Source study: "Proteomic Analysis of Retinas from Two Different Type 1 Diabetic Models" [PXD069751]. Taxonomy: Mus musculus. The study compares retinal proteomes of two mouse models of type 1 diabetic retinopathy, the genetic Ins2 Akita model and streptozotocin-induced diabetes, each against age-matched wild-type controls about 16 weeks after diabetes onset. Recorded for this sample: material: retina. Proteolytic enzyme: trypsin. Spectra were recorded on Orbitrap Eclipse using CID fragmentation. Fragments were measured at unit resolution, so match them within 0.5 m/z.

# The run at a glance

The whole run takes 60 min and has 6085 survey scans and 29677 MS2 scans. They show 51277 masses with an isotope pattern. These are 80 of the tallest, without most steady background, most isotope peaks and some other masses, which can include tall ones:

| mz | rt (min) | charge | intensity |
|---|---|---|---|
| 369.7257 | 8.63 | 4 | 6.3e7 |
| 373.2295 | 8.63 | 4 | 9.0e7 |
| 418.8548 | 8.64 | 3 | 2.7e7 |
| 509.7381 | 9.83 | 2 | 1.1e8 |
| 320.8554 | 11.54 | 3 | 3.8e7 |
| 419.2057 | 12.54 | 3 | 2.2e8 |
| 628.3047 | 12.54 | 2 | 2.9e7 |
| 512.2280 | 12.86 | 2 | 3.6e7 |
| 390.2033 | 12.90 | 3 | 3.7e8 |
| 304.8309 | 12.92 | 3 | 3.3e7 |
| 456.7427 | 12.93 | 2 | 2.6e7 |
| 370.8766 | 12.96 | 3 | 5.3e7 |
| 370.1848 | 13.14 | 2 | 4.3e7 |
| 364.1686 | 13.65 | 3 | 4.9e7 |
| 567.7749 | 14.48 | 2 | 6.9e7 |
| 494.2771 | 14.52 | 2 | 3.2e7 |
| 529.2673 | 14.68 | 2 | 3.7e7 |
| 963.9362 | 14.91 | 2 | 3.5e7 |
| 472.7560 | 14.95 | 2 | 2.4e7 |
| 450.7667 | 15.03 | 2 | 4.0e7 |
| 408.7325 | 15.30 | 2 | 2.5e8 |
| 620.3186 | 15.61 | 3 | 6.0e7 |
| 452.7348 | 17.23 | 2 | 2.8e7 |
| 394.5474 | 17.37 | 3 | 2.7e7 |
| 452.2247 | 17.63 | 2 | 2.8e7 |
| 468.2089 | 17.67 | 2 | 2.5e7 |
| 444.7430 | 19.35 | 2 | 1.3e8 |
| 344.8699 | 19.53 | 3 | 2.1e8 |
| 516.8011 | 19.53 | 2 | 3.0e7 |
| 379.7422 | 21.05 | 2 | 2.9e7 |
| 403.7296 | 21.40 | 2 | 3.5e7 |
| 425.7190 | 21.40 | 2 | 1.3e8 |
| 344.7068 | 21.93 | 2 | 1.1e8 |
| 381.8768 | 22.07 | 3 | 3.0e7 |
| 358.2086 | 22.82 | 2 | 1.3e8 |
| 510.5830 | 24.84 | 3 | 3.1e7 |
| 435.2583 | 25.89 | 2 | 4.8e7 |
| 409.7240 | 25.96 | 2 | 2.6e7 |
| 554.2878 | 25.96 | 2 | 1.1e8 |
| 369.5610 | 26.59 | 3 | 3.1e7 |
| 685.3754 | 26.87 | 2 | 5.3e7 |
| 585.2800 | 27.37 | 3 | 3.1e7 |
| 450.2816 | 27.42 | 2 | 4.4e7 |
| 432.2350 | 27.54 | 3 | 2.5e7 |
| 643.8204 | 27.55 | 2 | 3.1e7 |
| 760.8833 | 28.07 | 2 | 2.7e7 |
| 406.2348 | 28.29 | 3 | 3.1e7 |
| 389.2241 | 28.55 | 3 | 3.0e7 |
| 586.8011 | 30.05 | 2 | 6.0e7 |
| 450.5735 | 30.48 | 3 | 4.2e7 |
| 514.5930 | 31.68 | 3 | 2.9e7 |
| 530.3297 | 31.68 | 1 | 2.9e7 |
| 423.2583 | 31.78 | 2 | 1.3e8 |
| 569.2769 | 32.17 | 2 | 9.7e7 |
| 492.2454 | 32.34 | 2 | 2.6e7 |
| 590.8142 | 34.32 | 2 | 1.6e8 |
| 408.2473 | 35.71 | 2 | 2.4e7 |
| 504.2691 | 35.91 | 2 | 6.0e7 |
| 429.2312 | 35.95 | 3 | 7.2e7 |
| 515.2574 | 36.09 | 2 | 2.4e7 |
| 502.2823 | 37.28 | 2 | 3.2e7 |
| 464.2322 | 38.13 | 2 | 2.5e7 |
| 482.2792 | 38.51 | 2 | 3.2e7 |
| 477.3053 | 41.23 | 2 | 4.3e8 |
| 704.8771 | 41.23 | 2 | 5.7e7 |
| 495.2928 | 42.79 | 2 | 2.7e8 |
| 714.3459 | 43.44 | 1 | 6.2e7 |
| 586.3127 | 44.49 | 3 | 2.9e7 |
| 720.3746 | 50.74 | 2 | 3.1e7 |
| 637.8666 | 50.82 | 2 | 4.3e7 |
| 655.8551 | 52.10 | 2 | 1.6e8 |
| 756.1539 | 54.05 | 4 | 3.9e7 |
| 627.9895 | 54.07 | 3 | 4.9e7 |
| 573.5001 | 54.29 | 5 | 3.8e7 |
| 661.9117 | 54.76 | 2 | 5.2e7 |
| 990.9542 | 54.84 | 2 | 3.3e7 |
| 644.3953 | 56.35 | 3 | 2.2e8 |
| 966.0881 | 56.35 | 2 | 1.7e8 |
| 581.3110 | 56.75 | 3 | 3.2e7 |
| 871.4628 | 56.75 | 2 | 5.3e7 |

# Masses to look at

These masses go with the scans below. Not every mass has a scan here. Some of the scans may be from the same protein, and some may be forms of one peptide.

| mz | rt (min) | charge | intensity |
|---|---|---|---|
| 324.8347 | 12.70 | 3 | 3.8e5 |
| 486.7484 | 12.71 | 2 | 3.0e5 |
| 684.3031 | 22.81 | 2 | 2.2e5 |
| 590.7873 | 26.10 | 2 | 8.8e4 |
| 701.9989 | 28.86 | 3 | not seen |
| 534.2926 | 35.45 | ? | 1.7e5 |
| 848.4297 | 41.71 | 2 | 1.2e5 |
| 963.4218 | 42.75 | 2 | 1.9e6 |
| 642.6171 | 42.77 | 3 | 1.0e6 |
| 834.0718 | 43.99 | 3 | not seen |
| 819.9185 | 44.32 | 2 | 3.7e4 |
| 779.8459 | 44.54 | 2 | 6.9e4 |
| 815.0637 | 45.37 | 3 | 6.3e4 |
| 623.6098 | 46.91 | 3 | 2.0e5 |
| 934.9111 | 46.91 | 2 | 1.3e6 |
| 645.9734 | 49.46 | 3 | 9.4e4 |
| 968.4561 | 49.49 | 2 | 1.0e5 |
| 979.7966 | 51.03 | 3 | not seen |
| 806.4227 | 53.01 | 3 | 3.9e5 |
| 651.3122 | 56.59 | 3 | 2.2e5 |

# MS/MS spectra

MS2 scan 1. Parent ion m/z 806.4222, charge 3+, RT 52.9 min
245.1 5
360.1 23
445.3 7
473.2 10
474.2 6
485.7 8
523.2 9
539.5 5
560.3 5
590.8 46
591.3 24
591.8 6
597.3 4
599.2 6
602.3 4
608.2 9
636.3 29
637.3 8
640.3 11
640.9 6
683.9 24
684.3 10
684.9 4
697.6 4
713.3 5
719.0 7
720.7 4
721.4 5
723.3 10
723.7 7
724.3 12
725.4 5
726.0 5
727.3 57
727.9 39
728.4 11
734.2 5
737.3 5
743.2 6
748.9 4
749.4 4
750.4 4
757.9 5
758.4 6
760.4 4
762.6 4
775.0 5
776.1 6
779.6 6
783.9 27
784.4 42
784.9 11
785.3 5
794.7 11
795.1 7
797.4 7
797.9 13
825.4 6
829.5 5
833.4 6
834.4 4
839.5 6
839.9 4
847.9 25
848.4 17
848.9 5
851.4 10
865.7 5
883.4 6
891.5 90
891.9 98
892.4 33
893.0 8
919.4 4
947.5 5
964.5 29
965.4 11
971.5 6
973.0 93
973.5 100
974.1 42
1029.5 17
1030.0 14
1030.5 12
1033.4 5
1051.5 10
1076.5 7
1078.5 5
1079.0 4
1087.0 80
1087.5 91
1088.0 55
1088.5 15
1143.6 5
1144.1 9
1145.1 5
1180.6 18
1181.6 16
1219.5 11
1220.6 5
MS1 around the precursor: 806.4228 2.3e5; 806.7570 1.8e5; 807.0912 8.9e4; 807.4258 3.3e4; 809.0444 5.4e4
Peak identities:
* 973.5 = y18++
* 1087.5 = y20++
* 891.5 = y17++ or b16++
* 727.3 = y14++
* 590.8 = y11++
* 964.5 = b8+
* 636.3 = b5+ or y6+
* 783.9 = y15++
* 847.9 = y16++
* 683.9 = y13++
* 360.1 = b3+
* 1180.6 = y11+
* 1029.5 = y19++
* 1181.6 = y11+ 13C
* 724.3 = b13++
* 640.3 = y12++
* 965.4 = b8+ 13C
* 1219.5 = b11-H2O+
* 473.2 = b4+
* 851.4 = b7+
* 723.3 = b6+
* 1051.5 = b9+
* 523.2 = y15+++
* 1144.1 = y21++
* 833.4 = b7-H2O+
* 1033.4 = b9-H2O+
* 1220.6 = b11-H2O+ 13C
* 947.5 = b8-NH3+
* 245.1 = b2+
* 750.4 = y7+
First choice: MLDLYSQISSVPIGYNHPALAK
Estimated confidence: secure
Not ruled out: n/a

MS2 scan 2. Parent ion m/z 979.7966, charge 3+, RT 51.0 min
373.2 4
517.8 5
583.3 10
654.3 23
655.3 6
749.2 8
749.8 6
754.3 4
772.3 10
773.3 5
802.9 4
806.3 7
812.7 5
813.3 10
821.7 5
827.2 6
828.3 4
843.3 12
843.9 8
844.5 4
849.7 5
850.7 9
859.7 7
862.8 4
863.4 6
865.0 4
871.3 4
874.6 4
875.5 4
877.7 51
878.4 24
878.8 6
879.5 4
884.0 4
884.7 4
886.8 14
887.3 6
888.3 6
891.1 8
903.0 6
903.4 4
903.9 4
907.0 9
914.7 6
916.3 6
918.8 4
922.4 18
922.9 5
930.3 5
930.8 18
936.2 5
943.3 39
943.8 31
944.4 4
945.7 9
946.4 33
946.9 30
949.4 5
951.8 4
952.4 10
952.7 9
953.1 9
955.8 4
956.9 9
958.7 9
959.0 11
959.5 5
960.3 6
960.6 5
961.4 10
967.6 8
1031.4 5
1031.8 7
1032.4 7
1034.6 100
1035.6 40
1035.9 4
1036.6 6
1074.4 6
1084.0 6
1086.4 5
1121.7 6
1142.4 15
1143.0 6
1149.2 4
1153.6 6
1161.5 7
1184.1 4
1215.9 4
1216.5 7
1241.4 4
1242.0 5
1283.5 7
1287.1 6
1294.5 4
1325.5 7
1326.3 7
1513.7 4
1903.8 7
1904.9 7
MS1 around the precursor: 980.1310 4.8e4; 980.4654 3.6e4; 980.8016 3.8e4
Peak identities:
* 1034.6 = y10+
* 877.7 = b16-H2O++
* 1035.6 = y10+ 13C
* 943.3 = b17-H2O++
* 654.3 = y6+
* 1142.4 = b21++
* 886.8 = b16++
* 843.3 = b15++
* 772.3 = b7+
* 952.4 = b17++
* 583.3 = y5+
* 850.7 = y8+
* 749.2 = b13++
* 1904.9 = b17+ 13C
* 1903.8 = b17+
* 773.3 = b7+ 13C
* 517.8 = y10++
* 373.2 = y3+
* 754.3 = b7-H2O+
First choice: EMAPQSQPQEELEMGSMPSPVAPLPTR
Estimated confidence: probable
Not ruled out: n/a

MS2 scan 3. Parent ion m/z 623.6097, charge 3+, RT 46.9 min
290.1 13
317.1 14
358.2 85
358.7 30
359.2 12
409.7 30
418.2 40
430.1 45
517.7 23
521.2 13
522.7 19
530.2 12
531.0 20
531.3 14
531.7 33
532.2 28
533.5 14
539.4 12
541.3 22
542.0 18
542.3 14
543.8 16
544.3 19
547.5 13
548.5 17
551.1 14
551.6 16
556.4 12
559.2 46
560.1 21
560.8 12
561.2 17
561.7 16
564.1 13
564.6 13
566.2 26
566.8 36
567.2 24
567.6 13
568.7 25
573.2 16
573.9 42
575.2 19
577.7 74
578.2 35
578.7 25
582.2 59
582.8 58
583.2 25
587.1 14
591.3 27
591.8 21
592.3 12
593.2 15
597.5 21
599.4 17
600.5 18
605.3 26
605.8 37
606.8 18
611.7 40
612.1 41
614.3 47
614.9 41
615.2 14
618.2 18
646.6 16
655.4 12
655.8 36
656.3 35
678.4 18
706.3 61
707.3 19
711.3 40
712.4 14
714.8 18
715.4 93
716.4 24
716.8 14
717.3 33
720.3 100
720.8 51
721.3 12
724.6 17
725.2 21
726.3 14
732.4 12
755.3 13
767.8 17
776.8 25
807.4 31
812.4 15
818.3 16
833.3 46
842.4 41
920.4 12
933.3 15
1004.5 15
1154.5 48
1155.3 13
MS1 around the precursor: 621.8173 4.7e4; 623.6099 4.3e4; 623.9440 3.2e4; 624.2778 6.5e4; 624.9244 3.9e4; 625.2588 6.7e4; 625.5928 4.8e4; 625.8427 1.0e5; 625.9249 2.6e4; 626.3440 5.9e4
Peak identities:
* 720.3 = y12++
* 715.4 = y6+
* 358.2 = y6++
* 577.7 = b10++
* 706.3 = b6+
* 582.2 = y10++
* 1154.5 = b10+
* 559.2 = b5+
* 430.1 = b4+
* 842.4 = y14++
* 418.2 = y3+
* 655.8 = y11++
* 531.7 = y9++
* 717.3 = b13-H2O++
* 807.4 = b7+
* 409.7 = y7++
* 776.8 = y13++
* 716.4 = y6+ 13C
* 541.3 = b5-H2O+
* 560.1 = b5+ 13C
* 707.3 = b6+ 13C
* 678.4 = a6+
* 818.3 = y7+
* 933.3 = y8+
* 531.3 = y4+
* 317.1 = b3+
* 1155.3 = b10+ 13C
* 290.1 = y2+
First choice: GQMIEFTEDCPSLQDR
Estimated confidence: secure
Not ruled out: n/a

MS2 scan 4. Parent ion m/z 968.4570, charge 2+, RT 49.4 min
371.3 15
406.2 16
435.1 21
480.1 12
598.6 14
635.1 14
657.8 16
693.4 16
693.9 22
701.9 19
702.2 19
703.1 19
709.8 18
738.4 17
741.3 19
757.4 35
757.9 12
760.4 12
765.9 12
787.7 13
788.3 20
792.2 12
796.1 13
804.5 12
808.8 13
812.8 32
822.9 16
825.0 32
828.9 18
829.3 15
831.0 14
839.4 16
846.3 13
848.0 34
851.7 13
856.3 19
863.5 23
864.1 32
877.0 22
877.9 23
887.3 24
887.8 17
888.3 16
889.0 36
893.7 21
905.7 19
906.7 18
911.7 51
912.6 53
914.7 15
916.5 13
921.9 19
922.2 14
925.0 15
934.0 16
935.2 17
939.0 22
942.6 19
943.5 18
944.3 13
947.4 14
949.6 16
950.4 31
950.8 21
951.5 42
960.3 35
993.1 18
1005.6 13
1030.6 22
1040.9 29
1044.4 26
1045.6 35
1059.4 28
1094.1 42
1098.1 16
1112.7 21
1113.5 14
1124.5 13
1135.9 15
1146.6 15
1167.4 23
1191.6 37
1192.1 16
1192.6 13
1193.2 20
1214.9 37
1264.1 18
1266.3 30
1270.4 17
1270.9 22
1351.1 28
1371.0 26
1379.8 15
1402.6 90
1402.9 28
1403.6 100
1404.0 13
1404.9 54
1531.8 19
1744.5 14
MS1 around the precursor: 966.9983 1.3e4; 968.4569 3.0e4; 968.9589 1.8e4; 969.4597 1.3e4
Peak identities:
* 1402.6 = y11+
* 911.7 = y14++
* 1191.6 = y9+
* 960.3 = parent-NH3++
* 1044.4 = y8+
* 701.9 = y11++
* 406.2 = b3+
* 765.9 = y12++
First choice: LYEQPNFTGC[Carbamidomethyl]QYFLR
Estimated confidence: secure
Not ruled out: n/a

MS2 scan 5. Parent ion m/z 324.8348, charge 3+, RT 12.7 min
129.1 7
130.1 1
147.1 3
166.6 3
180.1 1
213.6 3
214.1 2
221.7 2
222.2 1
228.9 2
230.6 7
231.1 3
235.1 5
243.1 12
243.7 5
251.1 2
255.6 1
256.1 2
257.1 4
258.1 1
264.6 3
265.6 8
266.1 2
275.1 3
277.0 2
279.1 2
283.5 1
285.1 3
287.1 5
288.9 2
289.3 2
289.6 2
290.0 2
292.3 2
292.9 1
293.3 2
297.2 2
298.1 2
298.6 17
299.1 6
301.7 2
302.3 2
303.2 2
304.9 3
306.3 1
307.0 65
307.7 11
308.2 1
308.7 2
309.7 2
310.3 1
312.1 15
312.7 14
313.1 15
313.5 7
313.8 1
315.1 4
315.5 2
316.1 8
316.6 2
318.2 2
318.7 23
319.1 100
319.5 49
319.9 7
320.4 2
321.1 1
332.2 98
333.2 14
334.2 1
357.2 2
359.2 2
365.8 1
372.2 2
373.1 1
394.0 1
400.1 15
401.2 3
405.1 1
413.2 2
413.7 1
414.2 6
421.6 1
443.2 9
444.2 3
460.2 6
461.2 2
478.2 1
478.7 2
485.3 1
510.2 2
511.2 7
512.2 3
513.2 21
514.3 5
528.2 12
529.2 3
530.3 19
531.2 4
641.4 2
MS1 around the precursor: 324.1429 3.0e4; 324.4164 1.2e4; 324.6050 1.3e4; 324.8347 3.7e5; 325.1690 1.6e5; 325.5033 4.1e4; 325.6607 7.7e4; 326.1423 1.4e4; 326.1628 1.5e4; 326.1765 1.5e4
Peak identities:
* 319.1 = parent-H2O+++
* 332.2 = y3+
* 513.2 = b4+
* 312.1 = b5-H2O++
* 400.1 = b3+
* 443.2 = y4-NH3+
* 230.6 = y4++
* 460.2 = y4+
* 514.3 = b4+ 13C
* 147.1 = y1+
* 285.1 = b2+
* 444.2 = y4-NH3+ 13C
* 401.2 = b3+ 13C
* 275.1 = y2+
* 372.2 = a3+
* 461.2 = y4+ 13C
First choice: FHDLQGQK
Estimated confidence: secure
Not ruled out: n/a

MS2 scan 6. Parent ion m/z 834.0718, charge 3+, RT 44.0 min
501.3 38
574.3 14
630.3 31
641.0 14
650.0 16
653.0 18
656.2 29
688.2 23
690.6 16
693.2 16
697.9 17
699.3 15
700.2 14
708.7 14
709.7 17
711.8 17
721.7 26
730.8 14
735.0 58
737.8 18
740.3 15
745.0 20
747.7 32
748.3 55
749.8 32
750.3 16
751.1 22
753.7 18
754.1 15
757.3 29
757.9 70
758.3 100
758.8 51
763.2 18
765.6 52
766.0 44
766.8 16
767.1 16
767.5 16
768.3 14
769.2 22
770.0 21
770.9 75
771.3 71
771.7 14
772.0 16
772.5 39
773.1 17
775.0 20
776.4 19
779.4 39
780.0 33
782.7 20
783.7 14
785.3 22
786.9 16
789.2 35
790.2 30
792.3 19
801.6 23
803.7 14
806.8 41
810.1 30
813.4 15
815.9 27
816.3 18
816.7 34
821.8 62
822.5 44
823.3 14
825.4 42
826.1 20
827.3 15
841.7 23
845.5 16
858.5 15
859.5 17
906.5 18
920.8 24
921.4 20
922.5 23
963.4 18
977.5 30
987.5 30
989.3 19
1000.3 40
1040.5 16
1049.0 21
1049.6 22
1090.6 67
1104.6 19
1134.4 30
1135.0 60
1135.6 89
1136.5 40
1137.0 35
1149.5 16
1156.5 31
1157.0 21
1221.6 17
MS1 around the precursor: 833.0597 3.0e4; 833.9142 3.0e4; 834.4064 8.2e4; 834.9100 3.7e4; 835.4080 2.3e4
Peak identities:
* 770.9 = y14++
* 821.8 = b16++
* 1000.3 = b19++
* 501.3 = y5+
* 1156.5 = y22++
* 630.3 = y6+
* 987.5 = y9+
* 757.3 = b15++
* 1049.0 = b20++ or y20++
* 858.5 = y8+
First choice: STSQGAQTSLHC[Carbamidomethyl]ALAEDLEPLSGK
Estimated confidence: probable
Not ruled out: n/a

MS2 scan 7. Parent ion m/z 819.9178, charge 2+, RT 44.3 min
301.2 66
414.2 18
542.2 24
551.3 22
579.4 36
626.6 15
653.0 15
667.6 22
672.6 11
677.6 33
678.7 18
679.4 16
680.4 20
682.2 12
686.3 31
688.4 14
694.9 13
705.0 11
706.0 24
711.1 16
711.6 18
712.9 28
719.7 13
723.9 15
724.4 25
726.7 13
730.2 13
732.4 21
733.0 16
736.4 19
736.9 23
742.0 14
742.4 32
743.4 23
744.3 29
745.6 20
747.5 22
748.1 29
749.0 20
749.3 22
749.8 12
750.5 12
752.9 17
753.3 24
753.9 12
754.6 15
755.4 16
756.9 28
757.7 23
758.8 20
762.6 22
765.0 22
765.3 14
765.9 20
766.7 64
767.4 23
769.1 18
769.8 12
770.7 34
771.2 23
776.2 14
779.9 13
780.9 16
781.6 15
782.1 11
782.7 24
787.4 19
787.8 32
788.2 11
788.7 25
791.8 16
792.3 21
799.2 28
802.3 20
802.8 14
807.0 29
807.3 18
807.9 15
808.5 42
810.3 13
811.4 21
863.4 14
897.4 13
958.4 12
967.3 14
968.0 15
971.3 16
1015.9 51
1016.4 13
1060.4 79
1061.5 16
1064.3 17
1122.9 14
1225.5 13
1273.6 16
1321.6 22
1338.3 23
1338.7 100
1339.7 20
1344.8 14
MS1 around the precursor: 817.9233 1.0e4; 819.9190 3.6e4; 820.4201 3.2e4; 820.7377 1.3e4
Peak identities:
* 1338.7 = b13+
* 1060.4 = y10+
* 301.2 = y3+
* 579.4 = b6+
* 542.2 = y5+
* 551.3 = a6+
* 1321.6 = b13-NH3+
* 1339.7 = b13+ 13C
* 414.2 = y4+
* 1061.5 = y10+ 13C
* 755.4 = y7+
* 1273.6 = y13+
* 765.3 = b8-H2O+
* 1344.8 = y14+
* 1225.5 = b12+
* 682.2 = b7+
First choice: FFAGGVCTTNVQIPGK
Estimated confidence: secure
Not ruled out: n/a

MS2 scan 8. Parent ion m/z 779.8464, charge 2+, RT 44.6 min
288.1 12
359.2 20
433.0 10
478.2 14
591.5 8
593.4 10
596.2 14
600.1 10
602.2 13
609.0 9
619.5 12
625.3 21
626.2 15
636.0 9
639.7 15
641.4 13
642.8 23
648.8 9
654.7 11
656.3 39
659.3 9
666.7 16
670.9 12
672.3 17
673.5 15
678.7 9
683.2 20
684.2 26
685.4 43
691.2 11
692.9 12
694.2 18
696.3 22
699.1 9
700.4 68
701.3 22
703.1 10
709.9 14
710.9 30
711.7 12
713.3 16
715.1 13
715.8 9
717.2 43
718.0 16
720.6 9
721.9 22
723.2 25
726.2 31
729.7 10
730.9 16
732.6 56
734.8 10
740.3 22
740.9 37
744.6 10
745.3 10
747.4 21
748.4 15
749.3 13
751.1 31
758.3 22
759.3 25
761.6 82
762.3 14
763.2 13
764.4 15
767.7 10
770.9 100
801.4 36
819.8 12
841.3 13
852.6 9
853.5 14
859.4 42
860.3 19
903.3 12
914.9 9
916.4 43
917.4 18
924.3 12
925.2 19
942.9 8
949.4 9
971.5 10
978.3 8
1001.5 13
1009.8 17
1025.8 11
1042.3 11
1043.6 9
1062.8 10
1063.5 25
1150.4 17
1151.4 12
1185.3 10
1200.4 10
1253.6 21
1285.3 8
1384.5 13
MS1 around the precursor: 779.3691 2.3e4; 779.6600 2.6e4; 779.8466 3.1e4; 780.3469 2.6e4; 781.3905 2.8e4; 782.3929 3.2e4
Peak identities:
* 770.9 = parent-H2O++
* 700.4 = y6+
* 916.4 = y8+
* 859.4 = b8+
* 801.4 = y7+
* 1063.5 = y9+
* 740.3 = b7-H2O+
* 758.3 = b7+
* 701.3 = y6+ 13C
* 625.3 = b6-H2O+
* 1253.6 = y11+
* 359.2 = y3+
* 860.3 = b8+ 13C
* 917.4 = y8+ 13C
* 1150.4 = y10+
* 478.2 = b5-H2O+
* 1384.5 = b13+
* 841.3 = b8-H2O+
* 288.1 = b3-H2O+ or y2+
* 1151.4 = y10+ 13C
* 1200.4 = b11+
First choice: GTFCSFDTPDEAIR
Estimated confidence: secure
Not ruled out: n/a

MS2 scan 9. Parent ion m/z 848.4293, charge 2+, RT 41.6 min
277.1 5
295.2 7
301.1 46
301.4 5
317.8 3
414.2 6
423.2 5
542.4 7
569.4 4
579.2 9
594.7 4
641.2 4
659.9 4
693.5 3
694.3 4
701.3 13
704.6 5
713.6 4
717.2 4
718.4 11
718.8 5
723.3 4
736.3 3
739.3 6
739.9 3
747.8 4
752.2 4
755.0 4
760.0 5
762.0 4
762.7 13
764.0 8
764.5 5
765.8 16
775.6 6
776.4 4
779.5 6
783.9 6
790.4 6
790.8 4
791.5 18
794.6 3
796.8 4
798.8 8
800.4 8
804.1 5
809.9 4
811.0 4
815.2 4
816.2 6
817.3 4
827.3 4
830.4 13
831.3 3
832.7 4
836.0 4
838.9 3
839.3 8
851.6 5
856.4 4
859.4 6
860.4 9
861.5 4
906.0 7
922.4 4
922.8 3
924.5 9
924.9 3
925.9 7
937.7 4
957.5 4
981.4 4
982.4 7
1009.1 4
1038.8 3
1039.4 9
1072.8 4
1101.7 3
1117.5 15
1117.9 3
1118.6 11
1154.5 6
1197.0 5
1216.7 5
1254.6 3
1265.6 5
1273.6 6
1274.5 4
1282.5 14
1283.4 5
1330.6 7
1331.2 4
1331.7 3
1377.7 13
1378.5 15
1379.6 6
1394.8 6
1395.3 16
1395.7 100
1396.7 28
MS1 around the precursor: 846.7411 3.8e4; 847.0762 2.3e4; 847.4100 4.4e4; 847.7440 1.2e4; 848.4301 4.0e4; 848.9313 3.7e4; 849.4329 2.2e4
Against scan 7, this peptide measures about 57.02 Da heavier. Shared peaks include scan 7's b6+, y3+, y4+ and y5+. Shifted by that mass: that scan's b7+ to 739.3, b12+ to 1282.5, b13+ to 1395.7, y10+ to 1117.5, y13+ to 1330.6.
Peak identities:
* 1395.7 = b13+
* 301.1 = y3+
* 1396.7 = b13+ 13C
* 765.8 = y15-H2O++
* 1378.5 = b13-NH3+
* 1117.5 = y10+
* 1282.5 = b12+
* 701.3 = y14++
* 1377.7 = b13-H2O+
* 579.2 = b6+
* 1330.6 = y13+
* 542.4 = y5+
* 739.3 = b7+
* 1273.6 = y12+
* 414.2 = y4+
* 1154.5 = b11+
* 1379.6 = b13-NH3+ 13C
* 277.1 = b2-H2O+
* 1283.4 = b12+ 13C
* 423.2 = b4+
* 957.5 = y9+
* 856.4 = y8+
* 1274.5 = y12+ 13C
* 641.2 = y6+
First choice: FFAGGVC[Carbamidomethyl]TTNVQIPGK
Estimated confidence: secure
Not ruled out: n/a

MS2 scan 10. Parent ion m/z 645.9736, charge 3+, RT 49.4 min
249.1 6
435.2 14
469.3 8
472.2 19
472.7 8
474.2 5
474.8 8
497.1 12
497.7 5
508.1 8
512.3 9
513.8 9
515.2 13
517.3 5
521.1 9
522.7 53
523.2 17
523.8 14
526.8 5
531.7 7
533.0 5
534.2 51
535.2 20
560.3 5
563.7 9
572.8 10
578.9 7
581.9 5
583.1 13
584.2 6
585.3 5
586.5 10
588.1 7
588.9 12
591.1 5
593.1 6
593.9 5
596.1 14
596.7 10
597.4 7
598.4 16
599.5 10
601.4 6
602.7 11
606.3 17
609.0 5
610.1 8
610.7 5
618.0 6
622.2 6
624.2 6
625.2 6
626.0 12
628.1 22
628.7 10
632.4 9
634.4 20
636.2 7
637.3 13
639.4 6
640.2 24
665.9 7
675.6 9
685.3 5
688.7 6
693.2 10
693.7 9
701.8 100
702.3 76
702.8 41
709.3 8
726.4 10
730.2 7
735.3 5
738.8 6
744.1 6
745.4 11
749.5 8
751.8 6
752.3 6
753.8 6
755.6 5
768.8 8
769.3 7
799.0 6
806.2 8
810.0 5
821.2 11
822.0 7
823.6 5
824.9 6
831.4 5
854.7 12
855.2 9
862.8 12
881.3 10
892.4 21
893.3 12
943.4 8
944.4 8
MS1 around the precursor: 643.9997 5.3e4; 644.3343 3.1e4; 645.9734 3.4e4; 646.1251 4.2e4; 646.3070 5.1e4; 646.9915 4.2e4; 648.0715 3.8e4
Peak identities:
* 701.8 = y11++
* 522.7 = y8++
* 534.2 = b4+
* 640.2 = parent-H2O+++
* 892.4 = b7+
* 535.2 = b4+ 13C
* 472.2 = y7++
* 598.4 = y4+
* 435.2 = y3+
* 893.3 = b7+ 13C
* 497.1 = b8++
* 745.4 = b6+
* 726.4 = y5+
* 881.3 = b14++
* 596.7 = y9++ or b10-H2O++
* 943.4 = y7+
* 249.1 = a2+
First choice: LYEQPNFTGC[Carbamidomethyl]QYFLR
Estimated confidence: secure
Not ruled out: n/a

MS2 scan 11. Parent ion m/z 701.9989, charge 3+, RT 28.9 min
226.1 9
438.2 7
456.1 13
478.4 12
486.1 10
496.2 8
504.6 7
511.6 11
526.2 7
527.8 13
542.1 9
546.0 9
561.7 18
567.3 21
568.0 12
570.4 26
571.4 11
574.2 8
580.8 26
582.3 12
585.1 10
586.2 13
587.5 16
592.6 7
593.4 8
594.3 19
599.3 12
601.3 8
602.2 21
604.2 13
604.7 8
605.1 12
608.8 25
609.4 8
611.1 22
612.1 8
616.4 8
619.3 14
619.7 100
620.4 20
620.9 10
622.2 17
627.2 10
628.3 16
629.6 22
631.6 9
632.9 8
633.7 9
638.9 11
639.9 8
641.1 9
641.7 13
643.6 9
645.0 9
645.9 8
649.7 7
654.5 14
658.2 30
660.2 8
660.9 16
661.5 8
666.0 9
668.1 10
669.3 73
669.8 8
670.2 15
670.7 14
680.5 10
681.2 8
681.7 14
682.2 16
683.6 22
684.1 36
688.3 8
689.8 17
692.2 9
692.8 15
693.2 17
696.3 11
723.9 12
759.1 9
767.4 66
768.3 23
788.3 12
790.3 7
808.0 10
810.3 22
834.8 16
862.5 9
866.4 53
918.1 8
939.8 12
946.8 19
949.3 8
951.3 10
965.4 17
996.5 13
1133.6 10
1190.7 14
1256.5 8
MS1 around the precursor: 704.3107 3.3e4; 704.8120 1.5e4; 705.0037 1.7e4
Peak identities:
* 619.7 = b12++
* 669.3 = b13++
* 767.4 = y7+
* 866.4 = y8+
* 658.2 = b6+
* 570.4 = b11++
* 768.3 = y7+ 13C
* 567.3 = y11++
* 965.4 = y9+
* 1190.7 = y12+
* 723.9 = y14++
* 1133.6 = y11+
* 680.5 = y6+
First choice: QEEEAAQQGPAVVSPASDYK
Estimated confidence: probable
Not ruled out: n/a

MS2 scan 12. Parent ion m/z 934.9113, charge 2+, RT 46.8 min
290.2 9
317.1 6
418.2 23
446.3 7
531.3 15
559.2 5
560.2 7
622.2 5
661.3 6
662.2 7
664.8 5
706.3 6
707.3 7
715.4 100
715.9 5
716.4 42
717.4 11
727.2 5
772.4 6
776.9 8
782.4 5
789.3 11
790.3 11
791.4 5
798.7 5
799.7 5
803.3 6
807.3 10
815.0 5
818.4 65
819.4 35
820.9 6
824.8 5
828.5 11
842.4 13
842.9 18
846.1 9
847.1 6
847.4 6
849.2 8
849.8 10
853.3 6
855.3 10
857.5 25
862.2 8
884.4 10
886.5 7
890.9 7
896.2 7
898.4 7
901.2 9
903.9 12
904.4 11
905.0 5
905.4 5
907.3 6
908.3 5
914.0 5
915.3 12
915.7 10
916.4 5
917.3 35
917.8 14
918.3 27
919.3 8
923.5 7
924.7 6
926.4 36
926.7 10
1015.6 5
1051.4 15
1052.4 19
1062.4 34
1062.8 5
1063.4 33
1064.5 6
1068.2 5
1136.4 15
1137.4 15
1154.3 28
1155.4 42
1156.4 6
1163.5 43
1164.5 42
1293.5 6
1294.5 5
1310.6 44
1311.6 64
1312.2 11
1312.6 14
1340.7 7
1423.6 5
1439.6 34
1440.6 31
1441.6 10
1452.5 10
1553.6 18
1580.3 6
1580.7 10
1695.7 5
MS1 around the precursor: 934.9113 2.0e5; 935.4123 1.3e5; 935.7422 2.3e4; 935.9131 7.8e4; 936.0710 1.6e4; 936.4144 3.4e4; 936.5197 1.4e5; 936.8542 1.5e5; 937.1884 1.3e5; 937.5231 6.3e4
The same neutral mass as scan 3, in a different charge state and at about the same time. The peaks in common include scan 3's b10+, y2+, y3+, y4+, y6+, y7+, y13++ and y14++.
Peak identities:
* 715.4 = y6+
* 818.4 = y7+
* 1310.6 = y11+
* 1163.5 = y10+
* 926.4 = parent-H2O++
* 819.4 = y7+ 13C
* 1062.4 = y9+
* 1439.6 = y12+
* 1440.6 = y12+ 13C
* 1154.3 = b10+
* 418.2 = y3+
* 1136.4 = b10-H2O+
* 531.3 = y4+
* 1051.4 = b9+
* 842.4 = y14++
* 915.3 = y8-H2O+
* 790.3 = b7-NH3+
* 789.3 = b7-H2O+
* 807.3 = b7+
* 290.2 = y2+
* 776.9 = y13++
* 317.1 = b3+
* 1293.5 = y11-NH3+
* 706.3 = b6+
* 559.2 = b5+
* 791.4 = b7-NH3+ 13C
* 1423.6 = a13+
* 1294.5 = y11-NH3+ 13C
First choice: GQMIEFTEDCPSLQDR
Estimated confidence: secure
Not ruled out: n/a

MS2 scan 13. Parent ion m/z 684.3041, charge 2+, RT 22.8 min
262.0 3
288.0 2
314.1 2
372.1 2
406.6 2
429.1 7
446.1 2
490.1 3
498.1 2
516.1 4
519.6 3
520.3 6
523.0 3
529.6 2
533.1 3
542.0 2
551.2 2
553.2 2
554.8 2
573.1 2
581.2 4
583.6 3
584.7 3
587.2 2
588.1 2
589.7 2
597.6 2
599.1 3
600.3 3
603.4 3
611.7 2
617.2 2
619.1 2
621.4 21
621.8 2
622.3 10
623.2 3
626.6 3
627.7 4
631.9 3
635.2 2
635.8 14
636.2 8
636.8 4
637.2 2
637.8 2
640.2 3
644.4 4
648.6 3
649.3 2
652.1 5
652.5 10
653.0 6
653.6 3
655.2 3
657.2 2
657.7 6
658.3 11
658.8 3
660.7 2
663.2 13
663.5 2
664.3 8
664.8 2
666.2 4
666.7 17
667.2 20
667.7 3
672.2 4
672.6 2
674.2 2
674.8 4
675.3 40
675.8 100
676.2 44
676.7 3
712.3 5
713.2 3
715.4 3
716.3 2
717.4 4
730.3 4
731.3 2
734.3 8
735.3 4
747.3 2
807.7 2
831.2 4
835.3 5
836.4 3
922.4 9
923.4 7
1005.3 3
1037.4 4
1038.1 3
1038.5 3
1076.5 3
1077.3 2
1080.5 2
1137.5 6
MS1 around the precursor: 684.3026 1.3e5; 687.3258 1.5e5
Peak identities:
* 676.2 = parent-NH3++
* 675.3 = parent-H2O++
* 621.4 = y5+
* 922.4 = y8+
* 734.3 = y6+
* 429.1 = b4-NH3+
* 520.3 = y4+
* 835.3 = y7+
* 516.1 = b5-NH3+
* 1037.4 = y9+
* 735.3 = y6+ 13C
* 730.3 = b7-NH3+
* 262.0 = y2+
* 836.4 = y7+ 13C
* 533.1 = b5+
* 446.1 = b4+
* 731.3 = b7-NH3+ 13C
* 747.3 = b7+
* 314.1 = b3-NH3+
* 617.2 = b6-NH3+
First choice: QCVDSTLTEEDK
Estimated confidence: secure
Not ruled out: n/a

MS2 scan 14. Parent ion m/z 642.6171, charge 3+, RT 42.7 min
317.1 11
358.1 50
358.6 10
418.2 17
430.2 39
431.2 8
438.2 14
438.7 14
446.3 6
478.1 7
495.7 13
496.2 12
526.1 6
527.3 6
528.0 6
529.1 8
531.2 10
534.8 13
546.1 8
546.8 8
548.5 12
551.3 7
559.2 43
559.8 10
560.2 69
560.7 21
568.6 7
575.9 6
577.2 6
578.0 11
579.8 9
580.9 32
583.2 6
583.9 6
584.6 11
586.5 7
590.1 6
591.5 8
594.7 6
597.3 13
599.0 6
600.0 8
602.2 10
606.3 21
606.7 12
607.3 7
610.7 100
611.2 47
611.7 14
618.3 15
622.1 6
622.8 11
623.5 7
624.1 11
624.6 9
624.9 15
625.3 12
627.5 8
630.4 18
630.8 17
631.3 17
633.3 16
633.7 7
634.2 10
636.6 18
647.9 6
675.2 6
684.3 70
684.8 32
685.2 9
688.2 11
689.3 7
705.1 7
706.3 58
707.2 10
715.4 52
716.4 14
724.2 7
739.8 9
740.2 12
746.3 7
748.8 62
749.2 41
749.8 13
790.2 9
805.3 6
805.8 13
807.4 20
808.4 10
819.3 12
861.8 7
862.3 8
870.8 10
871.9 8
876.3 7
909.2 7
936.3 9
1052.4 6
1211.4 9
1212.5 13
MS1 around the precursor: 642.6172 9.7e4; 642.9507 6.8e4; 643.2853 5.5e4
Against scan 12, this peptide measures about 57.02 Da heavier. Shared peaks include that scan's b3+, b5+, b6+, b7+, y3+ and y6+. Shifted by that mass, divided by the ion's charge: scan 12's b10+ to 1211.4, y13++ to 805.3, y14++ to 870.8.
Peak identities:
* 610.7 = y10++
* 684.3 = y11++
* 560.2 = y9++
* 748.8 = y12++
* 706.3 = b6+
* 715.4 = y6+
* 358.1 = y6++
* 559.2 = b5+
* 430.2 = b4+
* 606.3 = b10++
* 807.4 = b7+
* 418.2 = y3+
* 618.3 = y5+
* 716.4 = y6+ 13C
* 438.2 = y7++
* 495.7 = y8++
* 597.3 = b10-H2O++
* 819.3 = b14++
* 317.1 = b3+
* 707.2 = b6+ 13C
* 870.8 = y14++
* 531.2 = y4+ or a5+
* 808.4 = b7+ 13C
* 936.3 = b8+
* 1211.4 = b10+
* 431.2 = b4+ 13C
* 805.3 = y13++
First choice: GQMIEFTEDC[Carbamidomethyl]PSLQDR
Estimated confidence: secure
Not ruled out: n/a

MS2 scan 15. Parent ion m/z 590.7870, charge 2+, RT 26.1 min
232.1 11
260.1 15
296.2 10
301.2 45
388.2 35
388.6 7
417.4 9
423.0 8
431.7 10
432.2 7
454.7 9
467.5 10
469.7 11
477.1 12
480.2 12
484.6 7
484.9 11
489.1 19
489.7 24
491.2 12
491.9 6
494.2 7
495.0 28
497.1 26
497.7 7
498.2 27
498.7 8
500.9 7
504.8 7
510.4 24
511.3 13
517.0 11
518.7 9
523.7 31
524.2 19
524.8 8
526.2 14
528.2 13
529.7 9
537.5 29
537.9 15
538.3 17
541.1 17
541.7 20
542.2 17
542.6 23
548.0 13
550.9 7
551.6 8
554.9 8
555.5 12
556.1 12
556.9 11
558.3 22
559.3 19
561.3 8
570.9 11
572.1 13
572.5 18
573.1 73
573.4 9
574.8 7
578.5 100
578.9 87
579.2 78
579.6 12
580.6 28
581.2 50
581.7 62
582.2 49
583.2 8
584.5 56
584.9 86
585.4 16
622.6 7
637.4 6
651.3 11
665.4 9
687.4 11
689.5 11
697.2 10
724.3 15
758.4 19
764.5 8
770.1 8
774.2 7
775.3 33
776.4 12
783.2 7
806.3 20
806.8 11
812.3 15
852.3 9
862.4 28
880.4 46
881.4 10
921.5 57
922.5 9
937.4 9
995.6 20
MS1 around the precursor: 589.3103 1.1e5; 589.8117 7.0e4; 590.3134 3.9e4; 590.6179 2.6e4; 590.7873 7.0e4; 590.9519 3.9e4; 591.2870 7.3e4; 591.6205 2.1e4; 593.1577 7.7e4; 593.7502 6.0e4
Peak identities:
* 581.7 = parent-H2O++
* 921.5 = y9+
* 581.2 = b5+
* 880.4 = b8+
* 301.2 = y3+
* 862.4 = b8-H2O+
* 758.4 = y8+
* 260.1 = b2+
* 687.4 = y7+
* 232.1 = a2+
* 881.4 = b8+ 13C
* 922.5 = y9+ 13C
* 423.0 = b3+
* 494.2 = b4+
First choice: C[Carbamidomethyl]VYASEGLPGK
Estimated confidence: secure
Not ruled out: n/a

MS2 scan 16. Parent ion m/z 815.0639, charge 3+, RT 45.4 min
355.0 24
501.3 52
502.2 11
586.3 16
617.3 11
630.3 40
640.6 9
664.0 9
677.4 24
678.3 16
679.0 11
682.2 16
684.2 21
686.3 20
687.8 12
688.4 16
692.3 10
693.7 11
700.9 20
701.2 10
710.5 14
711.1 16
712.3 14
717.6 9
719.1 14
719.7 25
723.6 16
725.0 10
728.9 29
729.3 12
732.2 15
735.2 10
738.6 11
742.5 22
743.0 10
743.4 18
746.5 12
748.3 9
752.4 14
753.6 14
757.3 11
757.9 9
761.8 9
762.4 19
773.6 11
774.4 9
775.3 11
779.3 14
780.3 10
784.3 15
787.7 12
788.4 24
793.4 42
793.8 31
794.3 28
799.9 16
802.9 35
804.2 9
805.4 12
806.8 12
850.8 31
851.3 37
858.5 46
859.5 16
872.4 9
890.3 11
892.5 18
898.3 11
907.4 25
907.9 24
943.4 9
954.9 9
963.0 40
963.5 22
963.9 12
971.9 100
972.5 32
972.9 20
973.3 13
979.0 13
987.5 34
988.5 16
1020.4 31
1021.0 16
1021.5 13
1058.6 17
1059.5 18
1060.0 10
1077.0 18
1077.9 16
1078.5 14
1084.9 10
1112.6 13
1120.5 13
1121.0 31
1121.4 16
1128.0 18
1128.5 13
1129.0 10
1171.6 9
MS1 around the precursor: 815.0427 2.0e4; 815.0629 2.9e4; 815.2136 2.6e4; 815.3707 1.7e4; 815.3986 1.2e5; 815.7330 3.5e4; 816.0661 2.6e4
Relative to scan 6, this peptide measures about 57.02 Da lighter. Shared peaks include scan 6's y5+, y6+, y8+ and y9+. Moved by the same mass, divided by the ion's charge: scan 6's b15++ to 728.9, b16++ to 793.4, b19++ to 971.9, y22++ to 1128.0.
Peak identities:
* 971.9 = b19++
* 501.3 = y5+
* 858.5 = y8+
* 793.4 = b16++
* 630.3 = y6+
* 963.0 = b19-H2O++
* 851.3 = b17++
* 987.5 = y9+
* 1020.4 = b20++ or y20++
* 1121.0 = b22++
* 728.9 = b15++
* 907.4 = b18++
* 1128.0 = y22++
* 1077.0 = b21++
* 892.5 = y17++
* 1058.6 = y10+
* 859.5 = y8+ 13C
* 988.5 = y9+ 13C
* 502.2 = y5+ 13C
* 1171.6 = y11+
First choice: STSQGAQTSLHCALAEDLEPLSGK
Estimated confidence: secure
Not ruled out: n/a

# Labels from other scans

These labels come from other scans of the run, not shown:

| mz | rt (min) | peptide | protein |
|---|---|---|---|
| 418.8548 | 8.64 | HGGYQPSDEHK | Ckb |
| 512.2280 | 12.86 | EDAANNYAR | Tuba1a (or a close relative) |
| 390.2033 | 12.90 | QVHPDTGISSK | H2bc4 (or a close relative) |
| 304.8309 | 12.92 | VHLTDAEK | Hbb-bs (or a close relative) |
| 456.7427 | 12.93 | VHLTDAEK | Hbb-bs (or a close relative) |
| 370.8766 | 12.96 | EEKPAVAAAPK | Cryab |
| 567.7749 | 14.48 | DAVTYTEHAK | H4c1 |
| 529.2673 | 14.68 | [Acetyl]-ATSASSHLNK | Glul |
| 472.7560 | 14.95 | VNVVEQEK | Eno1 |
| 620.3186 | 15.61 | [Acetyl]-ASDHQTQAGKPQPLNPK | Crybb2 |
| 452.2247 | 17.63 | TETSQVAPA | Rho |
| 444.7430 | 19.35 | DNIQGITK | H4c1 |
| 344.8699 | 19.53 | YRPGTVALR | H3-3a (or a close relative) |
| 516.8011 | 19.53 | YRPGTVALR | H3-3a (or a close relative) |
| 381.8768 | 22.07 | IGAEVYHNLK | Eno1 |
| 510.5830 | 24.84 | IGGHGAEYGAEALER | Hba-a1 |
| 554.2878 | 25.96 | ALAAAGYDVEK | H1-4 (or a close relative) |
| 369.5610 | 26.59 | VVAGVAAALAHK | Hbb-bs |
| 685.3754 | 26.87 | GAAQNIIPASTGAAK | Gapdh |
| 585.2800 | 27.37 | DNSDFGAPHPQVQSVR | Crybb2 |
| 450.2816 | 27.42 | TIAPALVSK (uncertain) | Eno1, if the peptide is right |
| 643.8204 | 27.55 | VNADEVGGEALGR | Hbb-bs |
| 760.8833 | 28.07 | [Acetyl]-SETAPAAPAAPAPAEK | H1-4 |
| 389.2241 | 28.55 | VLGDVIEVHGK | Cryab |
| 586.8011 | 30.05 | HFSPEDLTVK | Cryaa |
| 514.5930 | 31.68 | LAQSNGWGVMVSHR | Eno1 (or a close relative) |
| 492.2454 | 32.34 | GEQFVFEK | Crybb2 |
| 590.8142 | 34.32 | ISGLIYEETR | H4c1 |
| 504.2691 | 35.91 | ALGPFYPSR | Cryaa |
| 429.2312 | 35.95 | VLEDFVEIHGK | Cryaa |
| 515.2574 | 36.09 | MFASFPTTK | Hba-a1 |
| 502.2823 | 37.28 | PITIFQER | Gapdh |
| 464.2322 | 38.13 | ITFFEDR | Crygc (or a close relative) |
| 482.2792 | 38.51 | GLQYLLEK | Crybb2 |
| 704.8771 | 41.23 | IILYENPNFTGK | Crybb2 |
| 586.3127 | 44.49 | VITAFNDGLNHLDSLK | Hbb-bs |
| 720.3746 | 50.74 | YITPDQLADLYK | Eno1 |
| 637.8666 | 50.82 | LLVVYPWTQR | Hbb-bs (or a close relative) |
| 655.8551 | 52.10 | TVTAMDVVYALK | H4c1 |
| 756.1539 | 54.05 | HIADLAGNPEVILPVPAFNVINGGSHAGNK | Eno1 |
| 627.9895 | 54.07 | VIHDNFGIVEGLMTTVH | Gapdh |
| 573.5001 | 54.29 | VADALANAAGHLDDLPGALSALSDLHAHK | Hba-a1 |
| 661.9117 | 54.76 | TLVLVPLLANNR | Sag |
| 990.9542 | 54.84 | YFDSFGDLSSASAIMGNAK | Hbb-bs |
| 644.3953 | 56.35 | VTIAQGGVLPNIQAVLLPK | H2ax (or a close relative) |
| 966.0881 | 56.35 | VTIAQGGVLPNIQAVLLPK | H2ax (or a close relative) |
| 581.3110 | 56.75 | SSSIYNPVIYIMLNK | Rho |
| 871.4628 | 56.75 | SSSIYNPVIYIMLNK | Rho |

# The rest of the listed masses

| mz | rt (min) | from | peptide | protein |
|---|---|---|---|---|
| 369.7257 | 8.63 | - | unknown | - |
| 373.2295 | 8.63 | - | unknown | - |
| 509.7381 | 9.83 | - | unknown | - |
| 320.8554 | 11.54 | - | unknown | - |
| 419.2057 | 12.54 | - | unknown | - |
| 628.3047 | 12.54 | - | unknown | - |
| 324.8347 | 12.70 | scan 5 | FHDLQGQK | Rdh12 |
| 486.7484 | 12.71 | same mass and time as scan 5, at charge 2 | FHDLQGQK | Rdh12 |
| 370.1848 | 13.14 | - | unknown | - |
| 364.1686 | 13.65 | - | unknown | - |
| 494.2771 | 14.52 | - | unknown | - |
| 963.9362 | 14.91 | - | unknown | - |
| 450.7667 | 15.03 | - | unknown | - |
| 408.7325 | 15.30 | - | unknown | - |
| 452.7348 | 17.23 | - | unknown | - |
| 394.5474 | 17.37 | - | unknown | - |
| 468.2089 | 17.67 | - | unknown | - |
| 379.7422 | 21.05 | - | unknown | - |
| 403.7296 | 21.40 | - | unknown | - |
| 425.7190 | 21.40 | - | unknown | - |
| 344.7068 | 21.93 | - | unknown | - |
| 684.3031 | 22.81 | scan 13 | QCVDSTLTEEDK | Scgb1b20 |
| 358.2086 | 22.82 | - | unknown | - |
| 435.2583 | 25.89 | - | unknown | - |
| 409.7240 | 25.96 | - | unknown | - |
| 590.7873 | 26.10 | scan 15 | C[Carbamidomethyl]VYASEGLPGK | Kcnb1 |
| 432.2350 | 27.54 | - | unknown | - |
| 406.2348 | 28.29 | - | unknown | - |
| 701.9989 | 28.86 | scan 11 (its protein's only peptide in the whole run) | QEEEAAQQGPAVVSPASDYK | Spag7 (rests on one peptide) |
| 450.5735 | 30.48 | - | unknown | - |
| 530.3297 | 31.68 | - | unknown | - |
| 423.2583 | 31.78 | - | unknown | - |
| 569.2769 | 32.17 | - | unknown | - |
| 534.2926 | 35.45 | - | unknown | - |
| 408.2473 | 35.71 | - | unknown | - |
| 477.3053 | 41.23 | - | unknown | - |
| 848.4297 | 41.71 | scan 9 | FFAGGVC[Carbamidomethyl]TTNVQIPGK | Rdh12 |
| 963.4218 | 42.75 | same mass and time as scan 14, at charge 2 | GQMIEFTEDC[Carbamidomethyl]PSLQDR | Crygd |
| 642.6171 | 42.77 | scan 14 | GQMIEFTEDC[Carbamidomethyl]PSLQDR | Crygd |
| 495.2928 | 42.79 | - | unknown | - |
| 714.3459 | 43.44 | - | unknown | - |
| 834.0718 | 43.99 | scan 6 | STSQGAQTSLHC[Carbamidomethyl]ALAEDLEPLSGK | Rdh12 |
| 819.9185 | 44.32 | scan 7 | FFAGGVCTTNVQIPGK | Rdh12 |
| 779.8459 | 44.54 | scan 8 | GTFCSFDTPDEAIR | Abat |
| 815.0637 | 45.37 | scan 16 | STSQGAQTSLHCALAEDLEPLSGK | Rdh12 |
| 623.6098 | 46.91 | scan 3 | GQMIEFTEDCPSLQDR | Crygd |
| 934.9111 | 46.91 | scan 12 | GQMIEFTEDCPSLQDR | Crygd |
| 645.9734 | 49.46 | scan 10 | LYEQPNFTGC[Carbamidomethyl]QYFLR | Crygd |
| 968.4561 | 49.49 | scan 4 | LYEQPNFTGC[Carbamidomethyl]QYFLR | Crygd |
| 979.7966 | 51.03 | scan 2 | EMAPQSQPQEELEMGSMPSPVAPLPTR | Kcnb1 |
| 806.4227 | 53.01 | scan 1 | MLDLYSQISSVPIGYNHPALAK | Abat |
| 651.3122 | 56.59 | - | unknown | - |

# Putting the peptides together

- Scans 1 and 8: 2 peptides of 4-aminobutyrate aminotransferase, mitochondrial (Abat, P61922). These scans cover residues 93-114 and 437-450 of its 500 residues.
- Scans 2 and 15: 2 peptides of Potassium voltage-gated channel subfamily B member 1 (Kcnb1, Q03717). These scans cover residues 549-575 and 812-822 of its 857 residues.
- Scans 3, 4, 10, 12 and 14: 2 peptides of Gamma-crystallin D (Crygd, P04342). These scans cover residues 45-59 and 100-115 of its 174 residues.
- Scans 5, 6, 7, 9 and 16: 3 peptides of Retinol dehydrogenase 12 (Rdh12, Q8BYK4). These scans cover residues 25-40, 185-192 and 257-280 of its 316 residues.